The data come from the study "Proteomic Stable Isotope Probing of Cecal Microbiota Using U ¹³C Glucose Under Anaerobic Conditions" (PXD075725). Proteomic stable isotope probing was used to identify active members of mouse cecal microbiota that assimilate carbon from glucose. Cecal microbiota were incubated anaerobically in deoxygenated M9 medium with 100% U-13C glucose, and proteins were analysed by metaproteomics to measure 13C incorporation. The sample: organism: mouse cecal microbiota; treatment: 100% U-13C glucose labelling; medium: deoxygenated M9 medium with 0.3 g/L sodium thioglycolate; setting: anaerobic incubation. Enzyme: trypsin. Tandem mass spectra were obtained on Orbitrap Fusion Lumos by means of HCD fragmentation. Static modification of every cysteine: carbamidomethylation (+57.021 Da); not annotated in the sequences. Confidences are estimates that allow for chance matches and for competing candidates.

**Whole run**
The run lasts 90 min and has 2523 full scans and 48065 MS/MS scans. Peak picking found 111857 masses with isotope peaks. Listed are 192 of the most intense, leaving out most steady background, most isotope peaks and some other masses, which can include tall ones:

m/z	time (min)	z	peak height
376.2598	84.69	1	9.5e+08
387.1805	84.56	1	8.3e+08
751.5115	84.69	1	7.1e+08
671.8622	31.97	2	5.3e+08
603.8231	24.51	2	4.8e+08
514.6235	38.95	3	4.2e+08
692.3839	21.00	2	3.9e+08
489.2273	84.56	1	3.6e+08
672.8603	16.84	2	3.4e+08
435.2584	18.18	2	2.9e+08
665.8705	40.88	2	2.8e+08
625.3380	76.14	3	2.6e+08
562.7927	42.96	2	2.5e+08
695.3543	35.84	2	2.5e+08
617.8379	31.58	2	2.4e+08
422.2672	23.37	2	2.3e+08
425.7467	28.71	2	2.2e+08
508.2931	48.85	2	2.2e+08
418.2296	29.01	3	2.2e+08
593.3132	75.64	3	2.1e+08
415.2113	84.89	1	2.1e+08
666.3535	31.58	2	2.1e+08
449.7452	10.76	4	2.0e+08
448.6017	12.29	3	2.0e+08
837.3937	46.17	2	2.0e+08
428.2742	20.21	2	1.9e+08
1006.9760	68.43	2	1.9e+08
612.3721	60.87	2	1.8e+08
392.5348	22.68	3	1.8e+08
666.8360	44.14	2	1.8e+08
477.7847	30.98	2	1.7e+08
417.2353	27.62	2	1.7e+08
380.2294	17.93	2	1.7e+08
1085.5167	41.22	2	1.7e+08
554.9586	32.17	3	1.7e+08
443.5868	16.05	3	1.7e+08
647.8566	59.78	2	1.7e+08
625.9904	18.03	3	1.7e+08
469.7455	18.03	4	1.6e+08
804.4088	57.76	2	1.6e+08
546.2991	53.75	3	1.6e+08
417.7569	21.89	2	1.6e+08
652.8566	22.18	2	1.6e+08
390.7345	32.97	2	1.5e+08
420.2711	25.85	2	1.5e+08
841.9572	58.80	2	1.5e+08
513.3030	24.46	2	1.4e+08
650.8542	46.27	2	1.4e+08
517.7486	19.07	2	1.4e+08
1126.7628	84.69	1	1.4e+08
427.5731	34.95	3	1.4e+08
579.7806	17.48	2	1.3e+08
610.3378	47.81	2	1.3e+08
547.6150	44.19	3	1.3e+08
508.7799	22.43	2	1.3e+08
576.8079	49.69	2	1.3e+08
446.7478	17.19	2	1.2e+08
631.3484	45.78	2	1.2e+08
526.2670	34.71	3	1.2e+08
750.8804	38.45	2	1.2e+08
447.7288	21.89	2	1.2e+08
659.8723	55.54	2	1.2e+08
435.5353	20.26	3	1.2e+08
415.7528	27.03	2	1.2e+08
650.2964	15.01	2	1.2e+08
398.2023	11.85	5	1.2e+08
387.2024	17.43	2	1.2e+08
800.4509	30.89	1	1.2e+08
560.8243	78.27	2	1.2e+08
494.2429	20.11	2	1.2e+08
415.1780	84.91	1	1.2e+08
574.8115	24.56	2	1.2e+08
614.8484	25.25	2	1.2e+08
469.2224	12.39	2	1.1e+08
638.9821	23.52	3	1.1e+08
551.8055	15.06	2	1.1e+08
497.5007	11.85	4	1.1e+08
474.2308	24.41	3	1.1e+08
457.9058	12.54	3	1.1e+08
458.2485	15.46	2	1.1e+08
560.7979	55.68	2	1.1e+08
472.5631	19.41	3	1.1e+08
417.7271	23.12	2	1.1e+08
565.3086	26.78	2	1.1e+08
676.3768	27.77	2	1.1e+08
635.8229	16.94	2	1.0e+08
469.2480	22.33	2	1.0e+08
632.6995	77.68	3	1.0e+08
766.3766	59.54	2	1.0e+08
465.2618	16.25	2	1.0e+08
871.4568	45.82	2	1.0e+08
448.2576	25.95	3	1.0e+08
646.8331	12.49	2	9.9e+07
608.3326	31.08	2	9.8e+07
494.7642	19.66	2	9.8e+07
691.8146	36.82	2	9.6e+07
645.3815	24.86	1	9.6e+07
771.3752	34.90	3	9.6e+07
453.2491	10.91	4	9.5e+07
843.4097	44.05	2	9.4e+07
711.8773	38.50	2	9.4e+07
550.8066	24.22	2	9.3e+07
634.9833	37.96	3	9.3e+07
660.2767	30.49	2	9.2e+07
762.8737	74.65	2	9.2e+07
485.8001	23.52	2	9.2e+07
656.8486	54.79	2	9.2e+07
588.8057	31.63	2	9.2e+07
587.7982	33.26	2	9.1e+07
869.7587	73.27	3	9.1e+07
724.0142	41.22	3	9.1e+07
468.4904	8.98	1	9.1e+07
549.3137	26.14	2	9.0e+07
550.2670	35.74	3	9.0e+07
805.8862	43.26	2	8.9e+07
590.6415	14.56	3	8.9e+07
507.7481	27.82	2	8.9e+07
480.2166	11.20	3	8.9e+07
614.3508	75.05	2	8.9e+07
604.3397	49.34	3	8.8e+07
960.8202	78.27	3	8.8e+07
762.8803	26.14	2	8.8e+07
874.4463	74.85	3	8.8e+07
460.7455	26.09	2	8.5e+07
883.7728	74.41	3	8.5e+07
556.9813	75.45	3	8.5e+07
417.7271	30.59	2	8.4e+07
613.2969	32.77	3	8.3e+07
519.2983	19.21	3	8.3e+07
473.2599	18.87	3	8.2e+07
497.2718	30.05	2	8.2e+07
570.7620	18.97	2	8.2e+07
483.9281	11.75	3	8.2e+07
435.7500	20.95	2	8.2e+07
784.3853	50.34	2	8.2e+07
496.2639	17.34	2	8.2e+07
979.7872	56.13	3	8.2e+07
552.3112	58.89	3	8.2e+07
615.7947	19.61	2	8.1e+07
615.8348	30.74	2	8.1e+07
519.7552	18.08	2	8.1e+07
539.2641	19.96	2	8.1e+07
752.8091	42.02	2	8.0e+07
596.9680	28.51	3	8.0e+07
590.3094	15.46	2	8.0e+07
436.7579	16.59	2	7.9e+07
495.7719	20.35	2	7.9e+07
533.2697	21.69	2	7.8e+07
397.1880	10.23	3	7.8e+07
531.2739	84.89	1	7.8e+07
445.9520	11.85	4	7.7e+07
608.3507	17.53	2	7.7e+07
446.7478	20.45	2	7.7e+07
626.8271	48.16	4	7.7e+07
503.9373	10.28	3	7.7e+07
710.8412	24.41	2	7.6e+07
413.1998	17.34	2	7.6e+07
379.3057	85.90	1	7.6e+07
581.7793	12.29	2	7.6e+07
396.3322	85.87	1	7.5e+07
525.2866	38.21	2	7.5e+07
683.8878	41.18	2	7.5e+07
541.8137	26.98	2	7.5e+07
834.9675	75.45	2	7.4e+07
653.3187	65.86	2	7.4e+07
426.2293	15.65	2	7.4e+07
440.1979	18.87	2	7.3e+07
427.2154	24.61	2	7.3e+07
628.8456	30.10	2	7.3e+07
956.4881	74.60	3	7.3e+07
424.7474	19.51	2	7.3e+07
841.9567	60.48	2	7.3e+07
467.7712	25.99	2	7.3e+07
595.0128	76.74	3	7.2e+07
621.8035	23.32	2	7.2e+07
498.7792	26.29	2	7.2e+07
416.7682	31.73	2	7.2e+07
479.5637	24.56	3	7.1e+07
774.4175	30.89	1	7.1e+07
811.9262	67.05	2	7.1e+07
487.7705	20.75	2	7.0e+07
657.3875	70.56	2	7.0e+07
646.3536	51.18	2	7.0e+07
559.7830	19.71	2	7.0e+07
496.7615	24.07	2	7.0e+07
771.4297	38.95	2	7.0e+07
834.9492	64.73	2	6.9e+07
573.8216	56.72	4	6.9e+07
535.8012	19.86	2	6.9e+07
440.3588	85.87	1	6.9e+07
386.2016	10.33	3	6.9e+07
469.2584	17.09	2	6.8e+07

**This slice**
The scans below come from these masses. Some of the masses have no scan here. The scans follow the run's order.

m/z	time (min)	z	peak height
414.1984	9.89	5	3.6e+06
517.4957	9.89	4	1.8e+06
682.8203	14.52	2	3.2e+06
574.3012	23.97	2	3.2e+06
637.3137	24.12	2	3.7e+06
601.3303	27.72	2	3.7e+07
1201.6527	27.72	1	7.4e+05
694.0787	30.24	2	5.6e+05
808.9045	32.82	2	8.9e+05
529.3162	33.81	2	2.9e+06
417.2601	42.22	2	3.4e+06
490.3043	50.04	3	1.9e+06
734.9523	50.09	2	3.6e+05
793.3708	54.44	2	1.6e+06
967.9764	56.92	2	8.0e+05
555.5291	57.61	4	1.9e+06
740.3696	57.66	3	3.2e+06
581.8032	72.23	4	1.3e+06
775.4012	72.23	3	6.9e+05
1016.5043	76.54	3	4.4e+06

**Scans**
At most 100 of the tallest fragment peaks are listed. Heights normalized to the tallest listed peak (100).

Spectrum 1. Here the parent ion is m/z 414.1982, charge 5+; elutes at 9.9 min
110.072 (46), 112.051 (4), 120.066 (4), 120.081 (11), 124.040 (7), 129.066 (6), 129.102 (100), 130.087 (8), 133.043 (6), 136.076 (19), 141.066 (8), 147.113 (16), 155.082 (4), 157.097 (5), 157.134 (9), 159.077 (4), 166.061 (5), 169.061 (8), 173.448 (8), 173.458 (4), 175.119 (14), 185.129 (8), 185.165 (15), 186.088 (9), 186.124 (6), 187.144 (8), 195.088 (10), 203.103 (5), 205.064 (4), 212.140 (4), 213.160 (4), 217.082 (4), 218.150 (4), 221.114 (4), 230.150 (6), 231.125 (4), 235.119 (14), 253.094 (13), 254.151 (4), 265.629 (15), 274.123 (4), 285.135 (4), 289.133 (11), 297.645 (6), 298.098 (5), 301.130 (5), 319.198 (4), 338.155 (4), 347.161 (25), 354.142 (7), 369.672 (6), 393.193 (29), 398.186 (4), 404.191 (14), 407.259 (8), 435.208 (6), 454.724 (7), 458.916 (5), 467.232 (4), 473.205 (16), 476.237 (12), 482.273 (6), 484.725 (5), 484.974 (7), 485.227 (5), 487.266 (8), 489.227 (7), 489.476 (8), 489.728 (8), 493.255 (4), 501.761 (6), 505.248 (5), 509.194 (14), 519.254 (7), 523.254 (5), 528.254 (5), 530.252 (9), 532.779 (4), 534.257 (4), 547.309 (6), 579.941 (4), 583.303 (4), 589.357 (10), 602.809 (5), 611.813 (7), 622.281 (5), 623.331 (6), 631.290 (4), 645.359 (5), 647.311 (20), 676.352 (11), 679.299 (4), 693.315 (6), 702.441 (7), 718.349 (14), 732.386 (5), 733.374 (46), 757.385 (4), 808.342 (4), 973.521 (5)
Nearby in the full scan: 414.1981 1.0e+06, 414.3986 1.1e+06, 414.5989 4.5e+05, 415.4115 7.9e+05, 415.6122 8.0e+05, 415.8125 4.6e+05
Best match: LTDHFKDHKHDYHSMR
Confidence: high
Matched peaks: 110.072 = immonium H, 393.193 = y3, 347.161 = y5++, 136.076 = immonium Y, 473.205 = y7++, 265.629 = y4++, 175.119 = y1, 404.191 = y9+++, 289.133 = y2-NH3, 120.081 = immonium F, 530.252 = y4, 187.144 = a2, 489.728 = b8-NH3++ isotope, 354.142 = int TDH, 489.227 = b8-NH3++, 693.315 = y5, 485.227 = y11+++, 579.941 = y13+++, 338.155 = y5-H2O++, 808.342 = y6, 534.257 = y12+++

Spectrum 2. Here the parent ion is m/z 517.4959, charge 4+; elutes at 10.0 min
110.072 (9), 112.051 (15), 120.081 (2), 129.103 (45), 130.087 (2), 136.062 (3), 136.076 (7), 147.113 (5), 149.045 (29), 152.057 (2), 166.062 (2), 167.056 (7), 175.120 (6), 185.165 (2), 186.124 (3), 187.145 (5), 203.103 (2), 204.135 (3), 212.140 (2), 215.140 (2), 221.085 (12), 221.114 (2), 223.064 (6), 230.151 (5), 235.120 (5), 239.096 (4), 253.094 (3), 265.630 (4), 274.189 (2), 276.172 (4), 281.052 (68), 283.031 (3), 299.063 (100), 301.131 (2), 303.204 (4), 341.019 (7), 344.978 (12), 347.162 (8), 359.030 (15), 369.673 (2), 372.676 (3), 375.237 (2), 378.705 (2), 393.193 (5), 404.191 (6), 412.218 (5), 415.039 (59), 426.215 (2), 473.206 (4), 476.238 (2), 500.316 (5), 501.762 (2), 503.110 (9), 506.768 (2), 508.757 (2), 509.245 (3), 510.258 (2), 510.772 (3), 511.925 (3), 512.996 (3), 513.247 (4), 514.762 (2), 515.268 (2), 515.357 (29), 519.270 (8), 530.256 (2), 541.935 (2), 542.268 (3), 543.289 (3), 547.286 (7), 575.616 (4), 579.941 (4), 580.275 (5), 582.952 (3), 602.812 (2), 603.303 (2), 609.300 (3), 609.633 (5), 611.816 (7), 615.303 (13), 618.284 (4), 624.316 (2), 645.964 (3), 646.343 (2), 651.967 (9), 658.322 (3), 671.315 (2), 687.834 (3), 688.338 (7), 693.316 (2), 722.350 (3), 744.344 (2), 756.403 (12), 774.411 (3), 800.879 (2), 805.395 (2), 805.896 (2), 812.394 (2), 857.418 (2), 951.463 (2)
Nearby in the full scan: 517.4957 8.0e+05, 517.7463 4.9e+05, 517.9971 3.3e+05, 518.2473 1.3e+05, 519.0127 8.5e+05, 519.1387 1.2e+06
Same neutral mass as scan 1, in a different charge state and at about the same time. The peaks in common include that scan's y3, y4, y4++, y5, y5++, y7++, y9+++ and y13+++.
Best match: LTDHFKDHKHDYHSMR
Confidence: fairly high
Matched peaks: 110.072 = immonium H, 651.967 = y15+++, 347.162 = y5++, 136.076 = immonium Y, 175.120 = y1, 404.191 = y9+++, 580.275 = y13+++ isotope, 393.193 = y3, 187.145 = a2, 579.941 = y13+++, 618.284 = y14+++, 513.247 = b12+++, 473.206 = y7++, 265.630 = y4++, 687.834 = b11++, 512.996 = prec-H2O++++, 530.256 = y4, 857.418 = b7, 215.140 = b2, 693.316 = y5, 800.879 = y12++, 120.081 = immonium F

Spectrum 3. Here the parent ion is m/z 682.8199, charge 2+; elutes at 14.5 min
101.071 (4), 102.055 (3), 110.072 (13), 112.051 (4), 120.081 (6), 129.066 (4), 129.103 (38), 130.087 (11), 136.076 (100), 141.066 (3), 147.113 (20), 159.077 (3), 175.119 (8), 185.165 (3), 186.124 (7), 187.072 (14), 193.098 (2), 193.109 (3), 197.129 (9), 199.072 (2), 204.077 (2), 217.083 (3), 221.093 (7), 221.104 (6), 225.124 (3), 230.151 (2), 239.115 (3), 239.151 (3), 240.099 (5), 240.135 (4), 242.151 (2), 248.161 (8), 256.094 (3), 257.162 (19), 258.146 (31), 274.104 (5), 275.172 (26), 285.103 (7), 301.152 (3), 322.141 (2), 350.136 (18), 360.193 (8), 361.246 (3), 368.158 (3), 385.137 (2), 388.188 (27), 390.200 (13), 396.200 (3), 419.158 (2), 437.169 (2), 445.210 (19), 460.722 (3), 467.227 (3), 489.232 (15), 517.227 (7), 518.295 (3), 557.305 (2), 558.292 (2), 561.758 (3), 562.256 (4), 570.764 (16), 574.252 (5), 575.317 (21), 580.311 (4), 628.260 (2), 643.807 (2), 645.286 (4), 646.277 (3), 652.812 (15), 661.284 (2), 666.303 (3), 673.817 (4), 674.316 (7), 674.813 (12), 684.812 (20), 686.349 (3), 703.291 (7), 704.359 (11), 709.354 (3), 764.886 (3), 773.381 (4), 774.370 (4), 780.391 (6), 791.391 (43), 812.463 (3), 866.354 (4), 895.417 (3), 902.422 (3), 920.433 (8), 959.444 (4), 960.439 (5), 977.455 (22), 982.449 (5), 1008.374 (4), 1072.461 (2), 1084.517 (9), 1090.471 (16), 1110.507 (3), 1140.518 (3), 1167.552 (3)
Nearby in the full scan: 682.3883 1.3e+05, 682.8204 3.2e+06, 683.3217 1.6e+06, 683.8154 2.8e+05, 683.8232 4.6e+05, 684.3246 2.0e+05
Best match: [Gln->pyro-Glu]-QLYGESEGKDQK
Confidence: high
Matched peaks: 136.076 = immonium Y, 791.391 = y7, 129.103 = y1-H2O, 258.146 = y2-NH3, 388.188 = b3, 275.172 = y2, 977.455 = y9, 575.317 = y5, 147.113 = y1, 445.210 = b4, 257.162 = y2-H2O, 350.136 = int YGE, 1090.471 = b10, 570.764 = y10++, 489.232 = y9++, 187.072 = int GE, 390.200 = y3, 130.087 = y1-NH3, 704.359 = y6, 197.129 = a2, 920.433 = y8, 360.193 = a3, 221.093 = int YG, 186.124 = int GK, 674.316 = prec-H2O++ isotope, 274.104 = int GES, 574.252 = b5, 960.439 = y9-NH3, 959.444 = y9-H2O, 673.817 = prec-H2O++, 774.370 = y7-NH3, 773.381 = y7-H2O, 101.071 = immonium Q, 562.256 = y10-NH3++, 396.200 = y7++, 225.124 = b2, 561.758 = y10-H2O++, 518.295 = y4, 256.094 = int GES-H2O, 460.722 = y8++, 686.349 = y6-H2O, 1140.518 = y10, 159.077 = int GE-CO, 217.083 = int ES, 102.055 = immonium E, 301.152 = int GKD, 902.422 = y8-H2O, 558.292 = y5-NH3, 437.169 = int YGES, 1072.461 = b10-H2O, 199.072 = int ES-H2O, 661.284 = b6, 193.098 = int YG-CO, 557.305 = y5-H2O

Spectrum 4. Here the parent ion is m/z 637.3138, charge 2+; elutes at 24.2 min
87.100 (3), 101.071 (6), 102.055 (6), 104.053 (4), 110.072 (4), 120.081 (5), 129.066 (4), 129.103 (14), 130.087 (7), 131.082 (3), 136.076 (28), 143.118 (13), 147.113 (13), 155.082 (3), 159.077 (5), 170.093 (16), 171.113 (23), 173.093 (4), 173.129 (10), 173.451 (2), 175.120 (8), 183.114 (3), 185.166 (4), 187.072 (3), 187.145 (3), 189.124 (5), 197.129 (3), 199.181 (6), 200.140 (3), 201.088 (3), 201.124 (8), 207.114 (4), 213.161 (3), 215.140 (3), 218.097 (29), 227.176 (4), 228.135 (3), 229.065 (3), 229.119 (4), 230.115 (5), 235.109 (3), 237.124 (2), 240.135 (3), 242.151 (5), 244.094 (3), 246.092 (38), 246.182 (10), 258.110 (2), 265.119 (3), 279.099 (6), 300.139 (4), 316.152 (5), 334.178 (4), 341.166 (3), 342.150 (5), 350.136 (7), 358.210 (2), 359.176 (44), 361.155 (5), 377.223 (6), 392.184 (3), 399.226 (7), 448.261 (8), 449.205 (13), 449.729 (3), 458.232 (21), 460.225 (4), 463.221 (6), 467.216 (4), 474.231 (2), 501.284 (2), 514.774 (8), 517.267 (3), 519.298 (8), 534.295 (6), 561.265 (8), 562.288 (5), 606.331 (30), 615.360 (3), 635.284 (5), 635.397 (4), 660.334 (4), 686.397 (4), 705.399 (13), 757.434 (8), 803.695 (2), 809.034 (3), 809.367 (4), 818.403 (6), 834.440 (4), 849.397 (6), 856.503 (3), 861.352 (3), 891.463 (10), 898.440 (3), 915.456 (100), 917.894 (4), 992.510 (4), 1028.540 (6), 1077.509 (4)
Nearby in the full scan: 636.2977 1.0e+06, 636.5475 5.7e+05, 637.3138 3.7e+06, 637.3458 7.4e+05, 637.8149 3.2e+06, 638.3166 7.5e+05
Best match: NMLPGTVSSPDR
Confidence: high
Matched peaks: 915.456 = y9, 359.176 = b3, 246.092 = b2, 218.097 = a2, 458.232 = y9++, 175.120 = y1, 514.774 = y10++, 561.265 = y5, 818.403 = y8, 1028.540 = y10, 342.150 = b3-NH3, 104.053 = immonium M, 660.334 = y6, 341.166 = b3-H2O, 229.065 = b2-NH3, 474.231 = y4

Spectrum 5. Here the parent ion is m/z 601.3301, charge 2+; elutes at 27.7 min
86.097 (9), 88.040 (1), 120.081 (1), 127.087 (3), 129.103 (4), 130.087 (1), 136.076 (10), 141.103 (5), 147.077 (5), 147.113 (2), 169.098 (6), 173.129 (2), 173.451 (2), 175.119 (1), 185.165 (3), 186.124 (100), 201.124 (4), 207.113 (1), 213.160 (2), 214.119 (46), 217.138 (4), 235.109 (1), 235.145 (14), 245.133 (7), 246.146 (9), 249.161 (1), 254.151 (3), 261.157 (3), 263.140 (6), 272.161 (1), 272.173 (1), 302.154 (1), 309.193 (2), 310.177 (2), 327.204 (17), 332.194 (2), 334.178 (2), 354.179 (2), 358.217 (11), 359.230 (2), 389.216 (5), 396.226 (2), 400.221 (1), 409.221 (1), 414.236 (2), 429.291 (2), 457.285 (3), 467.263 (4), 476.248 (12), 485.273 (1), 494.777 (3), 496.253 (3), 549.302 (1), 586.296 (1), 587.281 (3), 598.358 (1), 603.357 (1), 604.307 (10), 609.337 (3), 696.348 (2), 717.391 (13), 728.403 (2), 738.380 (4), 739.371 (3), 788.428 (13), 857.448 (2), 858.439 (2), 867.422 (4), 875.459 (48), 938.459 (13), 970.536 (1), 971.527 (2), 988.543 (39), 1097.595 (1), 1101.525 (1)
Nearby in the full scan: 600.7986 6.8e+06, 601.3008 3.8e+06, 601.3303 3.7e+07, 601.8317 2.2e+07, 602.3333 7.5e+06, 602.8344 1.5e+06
Best match: NVISALQSGANK
Confidence: high
Matched peaks: 186.124 = a2, 875.459 = y9, 214.119 = b2, 988.543 = y10, 327.204 = b3, 788.428 = y8, 717.391 = y7, 476.248 = y5, 604.307 = y6, 86.097 = immonium L/I, 389.216 = y4, 129.103 = y1-H2O, 201.124 = int IS, 467.263 = b5-H2O, 587.281 = y6-NH3, 261.157 = y2, 185.165 = int VI-CO, 494.777 = y10++, 254.151 = int ISA-H2O, 858.439 = y9-NH3, 414.236 = b4, 147.113 = y1, 173.129 = int IS-CO, 310.177 = b3-NH3, 396.226 = b4-H2O, 971.527 = y10-NH3, 213.160 = int VI, 309.193 = b3-H2O, 332.194 = y3, 857.448 = y9-H2O, 485.273 = b5, 586.296 = y6-H2O, 400.221 = int SALQ, 598.358 = b6, 130.087 = y1-NH3, 970.536 = y10-H2O, 272.161 = int ISA

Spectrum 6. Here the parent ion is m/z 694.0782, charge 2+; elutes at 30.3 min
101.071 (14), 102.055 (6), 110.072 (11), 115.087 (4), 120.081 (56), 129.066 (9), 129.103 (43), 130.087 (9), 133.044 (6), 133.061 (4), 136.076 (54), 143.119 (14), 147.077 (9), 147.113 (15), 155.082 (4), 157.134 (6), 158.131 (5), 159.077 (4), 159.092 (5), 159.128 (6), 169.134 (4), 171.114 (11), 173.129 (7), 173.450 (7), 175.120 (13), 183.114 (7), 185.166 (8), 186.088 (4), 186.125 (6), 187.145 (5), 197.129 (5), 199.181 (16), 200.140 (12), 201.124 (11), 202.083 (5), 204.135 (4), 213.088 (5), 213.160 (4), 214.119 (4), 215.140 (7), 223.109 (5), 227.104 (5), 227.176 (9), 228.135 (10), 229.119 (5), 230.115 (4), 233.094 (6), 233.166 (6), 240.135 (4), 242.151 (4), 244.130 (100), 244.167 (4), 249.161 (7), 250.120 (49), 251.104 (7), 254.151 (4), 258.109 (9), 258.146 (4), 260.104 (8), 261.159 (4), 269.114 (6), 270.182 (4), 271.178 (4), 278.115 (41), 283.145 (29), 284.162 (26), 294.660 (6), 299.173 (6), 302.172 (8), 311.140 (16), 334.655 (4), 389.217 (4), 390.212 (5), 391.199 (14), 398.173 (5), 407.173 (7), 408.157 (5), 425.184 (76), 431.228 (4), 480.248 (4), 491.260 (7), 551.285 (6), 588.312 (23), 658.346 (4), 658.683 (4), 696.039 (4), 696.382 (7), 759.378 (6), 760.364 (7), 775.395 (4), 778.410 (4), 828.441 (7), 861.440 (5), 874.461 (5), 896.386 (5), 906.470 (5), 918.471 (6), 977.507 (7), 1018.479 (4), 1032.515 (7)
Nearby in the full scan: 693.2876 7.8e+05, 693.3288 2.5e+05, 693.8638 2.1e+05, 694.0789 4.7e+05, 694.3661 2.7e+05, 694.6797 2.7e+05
Best match: no reliable match

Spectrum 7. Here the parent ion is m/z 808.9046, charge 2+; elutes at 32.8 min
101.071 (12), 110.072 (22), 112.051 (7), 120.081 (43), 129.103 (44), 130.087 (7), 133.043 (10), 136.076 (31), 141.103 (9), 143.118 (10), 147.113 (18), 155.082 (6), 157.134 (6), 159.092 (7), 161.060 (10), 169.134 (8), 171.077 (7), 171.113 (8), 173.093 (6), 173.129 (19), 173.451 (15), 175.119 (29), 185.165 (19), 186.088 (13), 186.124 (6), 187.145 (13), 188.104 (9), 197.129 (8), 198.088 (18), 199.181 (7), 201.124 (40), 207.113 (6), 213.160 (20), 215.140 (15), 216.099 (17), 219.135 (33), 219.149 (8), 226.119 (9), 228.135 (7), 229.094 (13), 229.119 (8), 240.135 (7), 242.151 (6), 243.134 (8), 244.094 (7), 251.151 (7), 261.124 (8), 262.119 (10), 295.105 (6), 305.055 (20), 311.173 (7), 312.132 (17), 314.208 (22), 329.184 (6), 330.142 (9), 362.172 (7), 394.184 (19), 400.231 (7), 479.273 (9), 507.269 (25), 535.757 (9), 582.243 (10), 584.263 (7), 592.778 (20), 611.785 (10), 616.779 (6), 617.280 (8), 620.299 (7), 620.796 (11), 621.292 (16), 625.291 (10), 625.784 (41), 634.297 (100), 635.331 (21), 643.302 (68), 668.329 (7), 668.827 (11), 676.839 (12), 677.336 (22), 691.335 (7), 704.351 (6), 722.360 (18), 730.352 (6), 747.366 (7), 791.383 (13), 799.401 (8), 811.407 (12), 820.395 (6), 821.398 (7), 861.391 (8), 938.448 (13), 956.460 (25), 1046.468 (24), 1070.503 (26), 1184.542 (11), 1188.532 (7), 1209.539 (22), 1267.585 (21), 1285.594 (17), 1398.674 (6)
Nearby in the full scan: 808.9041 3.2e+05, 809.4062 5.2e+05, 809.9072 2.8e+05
Best match: GQAHIQSSFNNTIVT
Confidence: high
Matched peaks: 634.297 = b12-H2O++, 643.302 = b12++, 120.081 = immonium F, 201.124 = y2-H2O, 219.135 = y2, 1070.503 = b10, 956.460 = b9, 507.269 = b5, 314.208 = y3-H2O, 110.072 = immonium H, 1267.585 = b12-H2O, 635.331 = b6, 592.778 = b11++, 213.160 = int IV, 394.184 = b4, 185.165 = int IV-CO, 722.360 = b7, 198.088 = int QS-H2O, 216.099 = int QS, 312.132 = int NNT-H2O, 1285.594 = b12, 215.140 = int TI, 938.448 = b9-H2O, 229.094 = int NN, 791.383 = b8-H2O, 186.088 = b2, 187.145 = int TI-CO, 101.071 = immonium Q, 1184.542 = b11, 262.119 = int FN, 188.104 = int QS-CO, 479.273 = a5, 330.142 = int NNT, 535.757 = b10++, 197.129 = int TI-H2O, 311.173 = int IQS-H2O, 584.263 = b11-NH3++, 251.151 = int HI, 691.335 = b13-NH3++, 242.151 = int IQ, 1398.674 = b13, 704.351 = b7-H2O, 329.184 = int IQS

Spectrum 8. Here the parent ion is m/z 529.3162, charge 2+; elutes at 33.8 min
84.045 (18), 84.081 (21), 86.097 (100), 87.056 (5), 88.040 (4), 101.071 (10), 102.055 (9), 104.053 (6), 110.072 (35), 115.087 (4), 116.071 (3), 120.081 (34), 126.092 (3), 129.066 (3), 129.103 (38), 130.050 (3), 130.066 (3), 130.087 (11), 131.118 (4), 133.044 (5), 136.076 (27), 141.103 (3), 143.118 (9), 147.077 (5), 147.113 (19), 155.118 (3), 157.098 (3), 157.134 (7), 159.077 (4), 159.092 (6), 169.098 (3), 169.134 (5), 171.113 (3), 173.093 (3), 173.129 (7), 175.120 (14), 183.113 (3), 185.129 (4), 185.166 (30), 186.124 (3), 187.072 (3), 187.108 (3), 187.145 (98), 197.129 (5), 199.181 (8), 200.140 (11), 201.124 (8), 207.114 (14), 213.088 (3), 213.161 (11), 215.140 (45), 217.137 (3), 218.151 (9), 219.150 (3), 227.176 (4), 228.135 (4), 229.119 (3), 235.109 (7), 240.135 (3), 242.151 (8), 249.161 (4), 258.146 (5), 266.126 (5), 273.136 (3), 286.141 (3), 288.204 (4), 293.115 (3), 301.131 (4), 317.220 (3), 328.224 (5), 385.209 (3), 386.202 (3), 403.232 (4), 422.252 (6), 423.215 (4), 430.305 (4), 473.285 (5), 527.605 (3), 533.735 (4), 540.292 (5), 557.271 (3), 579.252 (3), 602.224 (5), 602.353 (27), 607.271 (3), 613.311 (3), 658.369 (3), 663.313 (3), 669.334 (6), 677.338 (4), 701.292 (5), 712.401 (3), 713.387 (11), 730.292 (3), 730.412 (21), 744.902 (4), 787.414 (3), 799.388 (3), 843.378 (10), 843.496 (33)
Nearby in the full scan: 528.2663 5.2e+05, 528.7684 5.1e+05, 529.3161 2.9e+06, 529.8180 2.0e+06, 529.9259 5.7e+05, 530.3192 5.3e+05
Best match: TLLQGDLVAK
Confidence: high
Matched peaks: 86.097 = immonium L/I, 187.145 = a2, 215.140 = b2, 129.103 = y1-H2O, 843.496 = y8, 185.166 = int LV-CO, 602.353 = y6, 730.412 = y7, 84.081 = immonium K-NH3, 147.113 = y1, 84.045 = immonium Q-NH3, 213.161 = int LV, 130.087 = y1-NH3, 200.140 = y2-H2O, 713.387 = y7-NH3, 101.071 = immonium Q, 143.118 = int VA-CO, 218.151 = y2, 242.151 = int LQ, 201.124 = y2-NH3, 199.181 = int LL-CO, 422.252 = y8++, 197.129 = b2-H2O, 328.224 = b3, 88.040 = immonium D, 430.305 = y4, 227.176 = int LL, 171.113 = int VA, 317.220 = y3, 229.119 = int DL, 286.141 = int GDL, 385.209 = int GDLV, 712.401 = y7-H2O

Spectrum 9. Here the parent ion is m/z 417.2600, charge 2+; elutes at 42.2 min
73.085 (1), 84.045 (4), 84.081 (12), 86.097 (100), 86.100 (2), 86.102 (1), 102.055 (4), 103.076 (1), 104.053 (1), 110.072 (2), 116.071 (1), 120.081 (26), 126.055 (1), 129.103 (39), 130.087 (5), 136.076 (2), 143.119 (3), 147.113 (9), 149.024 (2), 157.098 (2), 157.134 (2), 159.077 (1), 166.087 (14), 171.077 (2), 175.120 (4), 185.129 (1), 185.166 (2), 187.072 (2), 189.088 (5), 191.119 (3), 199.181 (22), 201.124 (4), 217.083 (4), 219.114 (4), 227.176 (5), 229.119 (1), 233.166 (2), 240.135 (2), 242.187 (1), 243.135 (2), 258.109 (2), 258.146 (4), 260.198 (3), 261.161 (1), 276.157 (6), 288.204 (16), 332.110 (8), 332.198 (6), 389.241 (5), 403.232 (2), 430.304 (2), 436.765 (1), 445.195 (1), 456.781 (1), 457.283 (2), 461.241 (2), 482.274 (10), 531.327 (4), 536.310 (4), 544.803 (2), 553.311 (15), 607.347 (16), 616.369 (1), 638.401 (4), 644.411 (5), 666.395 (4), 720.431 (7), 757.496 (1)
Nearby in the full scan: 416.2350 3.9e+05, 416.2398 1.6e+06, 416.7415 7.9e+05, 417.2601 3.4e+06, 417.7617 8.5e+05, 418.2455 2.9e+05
Best match: ILAFLEK
Confidence: high
Matched peaks: 86.097 = immonium L/I, 129.103 = y1-H2O, 120.081 = immonium F, 199.181 = a2, 607.347 = y5, 84.081 = immonium K-NH3, 147.113 = y1, 720.431 = y6, 276.157 = y2, 332.198 = int LAF, 227.176 = b2, 130.087 = y1-NH3, 389.241 = y3, 258.146 = y2-H2O, 84.045 = immonium E-H2O, 536.310 = y4, 219.114 = int AF, 102.055 = immonium E, 191.119 = int AF-CO, 243.135 = int LE, 233.166 = int FL-CO, 157.134 = int LA-CO, 461.241 = int AFLE, 185.129 = int LA, 261.161 = int FL

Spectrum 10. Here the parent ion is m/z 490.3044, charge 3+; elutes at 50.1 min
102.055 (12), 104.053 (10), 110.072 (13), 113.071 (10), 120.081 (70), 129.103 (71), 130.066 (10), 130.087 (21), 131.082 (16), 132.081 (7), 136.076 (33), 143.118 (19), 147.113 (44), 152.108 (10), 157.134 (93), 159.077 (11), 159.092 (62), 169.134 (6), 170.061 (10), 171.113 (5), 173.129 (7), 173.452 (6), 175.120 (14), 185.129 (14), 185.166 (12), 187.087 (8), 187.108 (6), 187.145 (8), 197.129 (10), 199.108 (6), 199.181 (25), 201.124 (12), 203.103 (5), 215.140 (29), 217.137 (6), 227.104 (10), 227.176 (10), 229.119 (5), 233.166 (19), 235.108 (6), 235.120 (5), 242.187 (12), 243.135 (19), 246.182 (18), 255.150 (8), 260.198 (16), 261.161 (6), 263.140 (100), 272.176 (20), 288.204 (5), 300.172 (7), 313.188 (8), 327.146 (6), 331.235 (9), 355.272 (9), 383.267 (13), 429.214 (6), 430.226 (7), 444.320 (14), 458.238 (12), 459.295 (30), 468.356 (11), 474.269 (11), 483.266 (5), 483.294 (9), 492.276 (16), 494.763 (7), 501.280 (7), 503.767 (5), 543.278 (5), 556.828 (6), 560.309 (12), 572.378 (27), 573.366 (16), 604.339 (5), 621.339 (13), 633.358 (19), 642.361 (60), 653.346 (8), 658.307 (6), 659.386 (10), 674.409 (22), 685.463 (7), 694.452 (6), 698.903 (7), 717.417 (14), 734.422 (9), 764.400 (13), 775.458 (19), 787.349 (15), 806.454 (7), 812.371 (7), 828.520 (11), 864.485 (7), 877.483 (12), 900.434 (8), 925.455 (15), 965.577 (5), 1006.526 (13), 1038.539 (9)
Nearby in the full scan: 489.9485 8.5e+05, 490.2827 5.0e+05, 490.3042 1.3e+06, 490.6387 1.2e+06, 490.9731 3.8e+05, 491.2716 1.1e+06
Best match: LKLLPETTEIAIK
Confidence: fairly high
Matched peaks: 129.103 = y1-H2O, 147.113 = y1, 674.409 = y6, 130.087 = y1-NH3, 775.458 = y7, 260.198 = y2, 492.276 = y9-H2O++, 573.366 = y5, 444.320 = y4, 242.187 = b2, 102.055 = immonium E, 468.356 = b4, 331.235 = y3, 355.272 = b3, 501.280 = y9++, 694.452 = b6, 169.134 = b3-H2O++

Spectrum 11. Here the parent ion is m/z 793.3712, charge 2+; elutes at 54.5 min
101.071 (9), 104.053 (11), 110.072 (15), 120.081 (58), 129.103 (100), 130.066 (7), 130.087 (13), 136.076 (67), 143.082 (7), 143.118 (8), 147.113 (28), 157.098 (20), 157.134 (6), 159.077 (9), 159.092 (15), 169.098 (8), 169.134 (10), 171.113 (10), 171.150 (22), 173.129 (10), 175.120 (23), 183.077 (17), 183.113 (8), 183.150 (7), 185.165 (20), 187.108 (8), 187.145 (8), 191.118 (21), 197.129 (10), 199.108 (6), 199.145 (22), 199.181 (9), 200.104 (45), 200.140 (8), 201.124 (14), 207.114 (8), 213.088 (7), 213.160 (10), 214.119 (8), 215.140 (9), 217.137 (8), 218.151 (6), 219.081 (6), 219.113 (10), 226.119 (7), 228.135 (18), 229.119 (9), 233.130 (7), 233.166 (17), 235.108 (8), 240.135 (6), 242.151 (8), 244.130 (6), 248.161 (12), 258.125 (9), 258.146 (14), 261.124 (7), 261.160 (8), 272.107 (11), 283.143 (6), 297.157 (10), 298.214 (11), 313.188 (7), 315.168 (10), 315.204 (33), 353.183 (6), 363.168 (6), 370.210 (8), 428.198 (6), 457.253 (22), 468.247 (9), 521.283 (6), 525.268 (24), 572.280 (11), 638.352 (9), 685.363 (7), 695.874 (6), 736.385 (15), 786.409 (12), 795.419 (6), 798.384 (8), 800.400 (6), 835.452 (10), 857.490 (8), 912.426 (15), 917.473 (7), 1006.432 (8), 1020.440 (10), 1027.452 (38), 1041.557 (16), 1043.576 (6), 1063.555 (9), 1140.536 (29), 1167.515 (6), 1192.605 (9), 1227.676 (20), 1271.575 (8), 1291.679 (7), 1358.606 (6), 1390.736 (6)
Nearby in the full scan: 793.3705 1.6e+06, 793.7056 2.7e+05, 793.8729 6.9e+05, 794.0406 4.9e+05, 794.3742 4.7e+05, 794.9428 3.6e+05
Best match: GVASMIDNCLGGYTK
Confidence: high
Matched peaks: 129.103 = a2, 136.076 = immonium Y, 1027.452 = y9, 1140.536 = y10, 147.113 = y1, 525.268 = y5, 157.098 = b2, 228.135 = b3, 912.426 = y8, 258.146 = int VAS, 130.087 = y1-NH3, 248.161 = y2, 104.053 = immonium M, 315.168 = b4, 297.157 = b4-H2O, 468.247 = y4, 638.352 = y6, 798.384 = y7, 200.140 = a3, 1271.575 = y11, 240.135 = int VAS-H2O, 428.198 = b5-H2O, 1358.606 = y12

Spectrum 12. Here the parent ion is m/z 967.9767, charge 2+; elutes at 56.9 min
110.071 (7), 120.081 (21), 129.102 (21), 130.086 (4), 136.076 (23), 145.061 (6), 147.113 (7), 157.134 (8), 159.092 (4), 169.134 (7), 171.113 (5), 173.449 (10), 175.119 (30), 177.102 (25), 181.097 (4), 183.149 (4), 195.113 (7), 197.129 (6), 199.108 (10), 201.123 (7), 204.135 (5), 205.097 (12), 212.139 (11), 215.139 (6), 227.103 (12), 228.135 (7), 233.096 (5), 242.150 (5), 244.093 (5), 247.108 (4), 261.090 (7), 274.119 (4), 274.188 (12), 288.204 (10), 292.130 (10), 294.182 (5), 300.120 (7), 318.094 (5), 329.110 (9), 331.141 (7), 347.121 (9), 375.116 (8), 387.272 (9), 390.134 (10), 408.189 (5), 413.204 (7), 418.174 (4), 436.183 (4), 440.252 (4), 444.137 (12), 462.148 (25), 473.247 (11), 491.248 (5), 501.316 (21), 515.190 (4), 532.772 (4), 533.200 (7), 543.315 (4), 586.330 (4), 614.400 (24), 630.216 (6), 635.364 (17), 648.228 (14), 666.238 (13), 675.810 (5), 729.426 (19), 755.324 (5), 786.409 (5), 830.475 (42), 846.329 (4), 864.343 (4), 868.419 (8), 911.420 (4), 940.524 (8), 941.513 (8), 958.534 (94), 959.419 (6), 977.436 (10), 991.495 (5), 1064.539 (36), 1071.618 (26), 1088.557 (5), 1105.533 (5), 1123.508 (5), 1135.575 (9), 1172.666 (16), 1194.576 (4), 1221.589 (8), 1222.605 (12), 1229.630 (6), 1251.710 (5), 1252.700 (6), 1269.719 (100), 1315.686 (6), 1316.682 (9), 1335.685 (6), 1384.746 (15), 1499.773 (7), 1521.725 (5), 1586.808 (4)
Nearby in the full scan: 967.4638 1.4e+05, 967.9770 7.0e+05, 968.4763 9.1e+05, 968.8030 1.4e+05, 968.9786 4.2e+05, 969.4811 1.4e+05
Best match: GFSGSDDPTIQTDINLVR
Confidence: high
Matched peaks: 1269.719 = y11, 958.534 = y8, 830.475 = y7, 175.119 = y1, 1071.618 = y9, 177.102 = a2, 614.400 = y5, 501.316 = y4, 120.081 = immonium F, 729.426 = y6, 635.364 = y11++, 1172.666 = y10, 1384.746 = y12, 648.228 = b7-H2O, 666.238 = b7, 205.097 = b2, 274.188 = y2, 199.108 = int PT, 292.130 = b3, 347.121 = int SGSD, 387.272 = y3, 941.513 = y8-NH3, 375.116 = int GSDD, 940.524 = y8-H2O, 1499.773 = y13, 228.135 = int IN, 533.200 = b6-H2O, 331.141 = b4-H2O, 1252.700 = y11-NH3, 959.419 = b10-H2O, 145.061 = int SG, 215.139 = int TI, 197.129 = int TI-H2O, 408.189 = a5, 318.094 = int SDD, 1251.710 = y11-H2O, 242.150 = int IQ, 171.113 = int PT-CO, 418.174 = b5-H2O, 436.183 = b5, 274.119 = b3-H2O, 181.097 = int PT-H2O, 440.252 = int PTIQ, 864.343 = b9, 846.329 = b9-H2O, 1586.808 = y14

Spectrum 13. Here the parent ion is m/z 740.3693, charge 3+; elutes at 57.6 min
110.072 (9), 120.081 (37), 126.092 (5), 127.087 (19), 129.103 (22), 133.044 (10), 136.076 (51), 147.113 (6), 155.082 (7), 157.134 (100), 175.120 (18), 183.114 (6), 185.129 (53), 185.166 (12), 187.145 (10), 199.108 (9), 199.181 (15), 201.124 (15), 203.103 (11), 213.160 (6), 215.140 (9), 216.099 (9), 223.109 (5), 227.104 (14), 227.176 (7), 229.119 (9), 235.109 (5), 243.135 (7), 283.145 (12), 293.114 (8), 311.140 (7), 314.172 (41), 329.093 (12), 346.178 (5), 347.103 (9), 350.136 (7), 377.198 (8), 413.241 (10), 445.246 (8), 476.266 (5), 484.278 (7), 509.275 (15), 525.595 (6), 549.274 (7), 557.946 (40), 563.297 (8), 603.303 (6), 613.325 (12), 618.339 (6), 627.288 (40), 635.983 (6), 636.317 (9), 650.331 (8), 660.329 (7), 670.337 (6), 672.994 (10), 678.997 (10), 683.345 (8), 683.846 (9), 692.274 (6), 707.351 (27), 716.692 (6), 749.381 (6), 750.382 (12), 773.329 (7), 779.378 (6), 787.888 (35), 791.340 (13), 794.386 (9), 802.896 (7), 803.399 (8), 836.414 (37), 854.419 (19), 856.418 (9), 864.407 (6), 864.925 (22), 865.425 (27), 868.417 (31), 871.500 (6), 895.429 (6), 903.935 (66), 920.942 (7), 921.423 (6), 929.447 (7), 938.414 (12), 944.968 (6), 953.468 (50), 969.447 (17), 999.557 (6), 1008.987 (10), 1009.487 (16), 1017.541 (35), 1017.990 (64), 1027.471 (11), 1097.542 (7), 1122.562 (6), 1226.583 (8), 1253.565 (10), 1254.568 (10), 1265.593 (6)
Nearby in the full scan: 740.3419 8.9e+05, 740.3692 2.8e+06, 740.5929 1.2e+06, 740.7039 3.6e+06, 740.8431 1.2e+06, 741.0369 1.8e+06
Best match: ALEVAMQHLEKDFGSGTVMR
Confidence: high
Matched peaks: 157.134 = a2, 903.935 = y16++, 1017.990 = y18++, 185.129 = b2, 953.468 = y17++, 314.172 = b3, 836.414 = y8-H2O, 120.081 = immonium F, 868.417 = y15++, 707.351 = y7, 854.419 = y8, 175.120 = y1, 969.447 = y9, 1009.487 = y18-H2O++ isotope, 201.124 = int TV, 1008.987 = y18-H2O++, 413.241 = b4, 678.997 = y18+++, 215.140 = int LE-CO, 636.317 = y17+++ isotope, 229.119 = int EV, 683.846 = b12++ isotope, 794.386 = y14-NH3++, 110.072 = immonium H, 683.345 = b12++, 803.399 = y14++ isotope, 1226.583 = y11, 563.297 = y5, 650.331 = y6, 243.135 = int LE, 1097.542 = y10, 549.274 = y10++, 802.896 = y14++, 484.278 = b5, 1122.562 = b10, 635.983 = y17+++, 895.429 = y16-NH3++, 670.337 = y12++, 716.692 = y19+++, 183.114 = int TV-H2O
Likely co-fragmented peptide: EGCPTFVFYEGPPSANGMPGIHHVMAR/4 at m/z 740.34, with 347.103 = b3, 377.198 = y3, 476.266 = y4, 613.325 = y5, 692.274 = b6, 750.382 = y6, 791.340 = b7, 938.414 = b8, 1017.541 = y9

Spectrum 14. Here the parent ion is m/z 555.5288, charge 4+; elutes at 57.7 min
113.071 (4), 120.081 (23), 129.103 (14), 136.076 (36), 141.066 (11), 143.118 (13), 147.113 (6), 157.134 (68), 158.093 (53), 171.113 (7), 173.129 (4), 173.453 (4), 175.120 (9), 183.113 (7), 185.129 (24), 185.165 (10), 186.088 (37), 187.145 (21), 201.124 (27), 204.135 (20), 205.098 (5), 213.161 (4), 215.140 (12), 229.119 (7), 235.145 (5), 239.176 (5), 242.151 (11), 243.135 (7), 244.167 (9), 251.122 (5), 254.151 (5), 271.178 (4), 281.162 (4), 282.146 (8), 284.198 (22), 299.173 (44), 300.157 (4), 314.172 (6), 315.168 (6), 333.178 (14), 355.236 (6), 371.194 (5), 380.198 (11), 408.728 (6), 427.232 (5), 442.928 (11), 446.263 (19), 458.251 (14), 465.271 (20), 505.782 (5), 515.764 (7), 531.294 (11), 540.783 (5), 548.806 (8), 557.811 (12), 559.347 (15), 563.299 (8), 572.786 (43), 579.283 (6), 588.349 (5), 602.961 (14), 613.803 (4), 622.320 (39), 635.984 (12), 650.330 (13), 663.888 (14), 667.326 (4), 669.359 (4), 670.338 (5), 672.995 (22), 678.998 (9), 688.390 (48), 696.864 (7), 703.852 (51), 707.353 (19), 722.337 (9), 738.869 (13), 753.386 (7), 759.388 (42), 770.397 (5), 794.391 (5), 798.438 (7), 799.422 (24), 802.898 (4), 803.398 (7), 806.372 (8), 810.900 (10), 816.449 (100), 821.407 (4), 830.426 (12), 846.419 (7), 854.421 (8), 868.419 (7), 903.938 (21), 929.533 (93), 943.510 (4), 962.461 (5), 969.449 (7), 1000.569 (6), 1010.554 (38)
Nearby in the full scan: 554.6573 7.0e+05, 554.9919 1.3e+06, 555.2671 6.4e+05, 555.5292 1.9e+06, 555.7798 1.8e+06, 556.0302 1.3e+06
Same neutral mass as scan 13, at another charge and at about the same time. The peaks in common include scan 13's y8, y9, y12++, y14++, y15++, y16++, y17+++ and y18+++.
Best match: ALEVAMQHLEKDFGSGTVMR
Confidence: high
Matched peaks: 157.134 = a2, 158.093 = y1-NH3, 185.129 = b2, 120.081 = immonium F, 903.938 = y16++, 707.353 = y7, 602.961 = y16+++, 650.330 = y6, 738.869 = y13++, 635.984 = y17+++, 678.998 = y18+++, 175.120 = y1, 854.421 = y8, 563.299 = y5, 282.146 = int EVA-H2O, 868.419 = y15++, 969.449 = y9, 803.398 = y14++ isotope, 314.172 = b3, 579.283 = y15+++, 794.391 = y14-NH3++, 670.338 = y12++, 300.157 = int EVA, 802.898 = y14++, 613.803 = y11++

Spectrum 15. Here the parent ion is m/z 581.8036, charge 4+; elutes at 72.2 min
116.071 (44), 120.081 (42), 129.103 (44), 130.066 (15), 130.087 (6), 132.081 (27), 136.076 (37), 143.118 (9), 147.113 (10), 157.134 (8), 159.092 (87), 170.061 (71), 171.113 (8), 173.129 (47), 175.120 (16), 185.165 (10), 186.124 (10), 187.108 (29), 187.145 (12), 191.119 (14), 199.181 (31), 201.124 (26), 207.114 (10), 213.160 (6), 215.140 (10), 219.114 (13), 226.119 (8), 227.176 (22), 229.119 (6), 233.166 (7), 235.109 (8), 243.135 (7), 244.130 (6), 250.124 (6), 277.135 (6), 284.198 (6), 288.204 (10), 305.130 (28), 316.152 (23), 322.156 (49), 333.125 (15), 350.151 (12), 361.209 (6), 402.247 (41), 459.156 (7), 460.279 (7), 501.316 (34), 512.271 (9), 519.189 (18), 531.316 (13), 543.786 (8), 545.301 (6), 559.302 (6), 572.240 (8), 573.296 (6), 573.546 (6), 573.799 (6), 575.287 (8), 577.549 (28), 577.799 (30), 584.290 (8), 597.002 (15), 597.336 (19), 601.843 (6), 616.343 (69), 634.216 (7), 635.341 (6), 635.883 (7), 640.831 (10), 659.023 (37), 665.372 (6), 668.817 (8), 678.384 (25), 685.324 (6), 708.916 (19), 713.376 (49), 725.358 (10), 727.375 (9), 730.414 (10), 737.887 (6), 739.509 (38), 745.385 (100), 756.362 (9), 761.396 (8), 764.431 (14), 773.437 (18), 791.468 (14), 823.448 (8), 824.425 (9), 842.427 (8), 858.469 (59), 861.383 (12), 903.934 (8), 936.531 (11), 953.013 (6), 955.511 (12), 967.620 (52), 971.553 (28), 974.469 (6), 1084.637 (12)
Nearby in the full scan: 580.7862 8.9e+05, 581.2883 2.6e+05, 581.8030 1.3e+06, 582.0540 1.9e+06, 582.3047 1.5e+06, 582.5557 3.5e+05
Best match: WYADDKEFGKLLIEDVNIR
Confidence: high
Matched peaks: 745.385 = y6, 159.092 = immonium W, 616.343 = y5, 858.469 = y7, 322.156 = a2, 713.376 = y18+++, 120.081 = immonium F, 402.247 = y3, 659.023 = y17+++, 136.076 = immonium Y, 501.316 = y4, 199.181 = int LL-CO, 577.799 = prec-NH3++++ isotope, 971.553 = y8, 577.549 = prec-NH3++++, 227.176 = int LL, 597.336 = y15+++ isotope, 708.916 = y12++, 773.437 = y13++, 175.120 = y1, 597.002 = y15+++, 764.431 = y13-H2O++, 350.151 = b2, 1084.637 = y9, 207.114 = int YA-CO, 186.124 = int GK, 215.140 = int IE-CO, 725.358 = b12-NH3++, 288.204 = y2, 727.375 = y6-H2O, 668.817 = b11-NH3++, 235.109 = int YA, 903.934 = b15-NH3++, 243.135 = int IE, 244.130 = int DK, 635.341 = y16+++

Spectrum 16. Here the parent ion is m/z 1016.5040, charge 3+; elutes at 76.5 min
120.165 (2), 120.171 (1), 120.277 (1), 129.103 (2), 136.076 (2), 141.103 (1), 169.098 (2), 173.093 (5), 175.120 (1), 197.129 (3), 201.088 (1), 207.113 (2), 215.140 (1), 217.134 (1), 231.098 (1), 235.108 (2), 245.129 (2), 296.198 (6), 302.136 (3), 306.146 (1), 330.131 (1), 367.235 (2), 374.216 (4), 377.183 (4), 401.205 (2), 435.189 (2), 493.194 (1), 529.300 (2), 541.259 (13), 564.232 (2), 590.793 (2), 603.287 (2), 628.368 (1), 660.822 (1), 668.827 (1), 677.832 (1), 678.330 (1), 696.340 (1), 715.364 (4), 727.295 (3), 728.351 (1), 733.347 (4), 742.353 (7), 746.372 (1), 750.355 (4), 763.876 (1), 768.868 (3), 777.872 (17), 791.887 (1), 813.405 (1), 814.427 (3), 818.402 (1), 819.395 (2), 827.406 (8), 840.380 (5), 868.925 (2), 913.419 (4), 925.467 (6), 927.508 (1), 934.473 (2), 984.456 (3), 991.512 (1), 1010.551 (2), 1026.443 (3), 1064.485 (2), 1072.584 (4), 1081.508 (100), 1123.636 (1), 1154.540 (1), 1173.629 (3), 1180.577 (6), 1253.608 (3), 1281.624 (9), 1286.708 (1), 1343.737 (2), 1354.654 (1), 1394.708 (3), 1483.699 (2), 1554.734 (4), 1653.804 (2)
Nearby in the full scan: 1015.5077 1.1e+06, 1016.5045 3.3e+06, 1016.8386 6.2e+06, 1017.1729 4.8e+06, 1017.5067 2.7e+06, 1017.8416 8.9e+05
Best match: AYAEEYLGEKVTEAVITVPAYFNDAQR
Confidence: high
Matched peaks: 1081.508 = y9, 777.872 = b14++, 541.259 = y9++, 1281.624 = y11, 827.406 = b15++, 742.353 = b13++, 1180.577 = y10, 925.467 = b17-H2O++, 173.093 = int AE-CO, 840.380 = b7, 913.419 = y7, 733.347 = b13-H2O++, 750.355 = y6, 374.216 = y3, 1554.734 = b14, 1394.708 = y12, 1253.608 = b11, 302.136 = int TEA, 727.295 = b6, 1026.443 = b9, 984.456 = y8, 768.868 = b14-H2O++, 197.129 = int VP, 136.076 = immonium Y, 934.473 = b17++, 564.232 = b5, 1064.485 = y9-NH3, 169.098 = int PA, 207.113 = a2, 235.108 = b2, 1653.804 = b15, 590.793 = y10++, 435.189 = b4, 1483.699 = b13, 603.287 = y5, 401.205 = int VTEA, 175.120 = y1, 231.098 = int TE, 1354.654 = b12, 306.146 = b3, 201.088 = int AE, 215.140 = int IT, 678.330 = b12++ isotope, 141.103 = int PA-CO, 1154.540 = b10, 818.402 = b15-H2O++, 668.827 = b12-H2O++, 330.131 = int AEE, 677.832 = b12++, 493.194 = int YAEE

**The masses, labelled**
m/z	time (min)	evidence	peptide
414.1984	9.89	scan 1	LTDHFKDHKHDYHSMR
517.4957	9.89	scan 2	LTDHFKDHKHDYHSMR
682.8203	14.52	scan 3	[Gln->pyro-Glu]-QLYGESEGKDQK
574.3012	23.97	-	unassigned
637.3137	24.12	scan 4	NMLPGTVSSPDR
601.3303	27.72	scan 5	NVISALQSGANK
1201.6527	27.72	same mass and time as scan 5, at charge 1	NVISALQSGANK
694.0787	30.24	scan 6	unassigned
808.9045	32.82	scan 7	GQAHIQSSFNNTIVT
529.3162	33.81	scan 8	TLLQGDLVAK
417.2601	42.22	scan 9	ILAFLEK
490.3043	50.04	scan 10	LKLLPETTEIAIK
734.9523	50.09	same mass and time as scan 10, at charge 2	LKLLPETTEIAIK
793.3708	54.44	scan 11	GVASMIDNCLGGYTK
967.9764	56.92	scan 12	GFSGSDDPTIQTDINLVR
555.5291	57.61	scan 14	ALEVAMQHLEKDFGSGTVMR
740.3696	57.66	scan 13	ALEVAMQHLEKDFGSGTVMR
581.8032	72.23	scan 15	WYADDKEFGKLLIEDVNIR
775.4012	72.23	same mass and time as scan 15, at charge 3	WYADDKEFGKLLIEDVNIR
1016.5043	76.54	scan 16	AYAEEYLGEKVTEAVITVPAYFNDAQR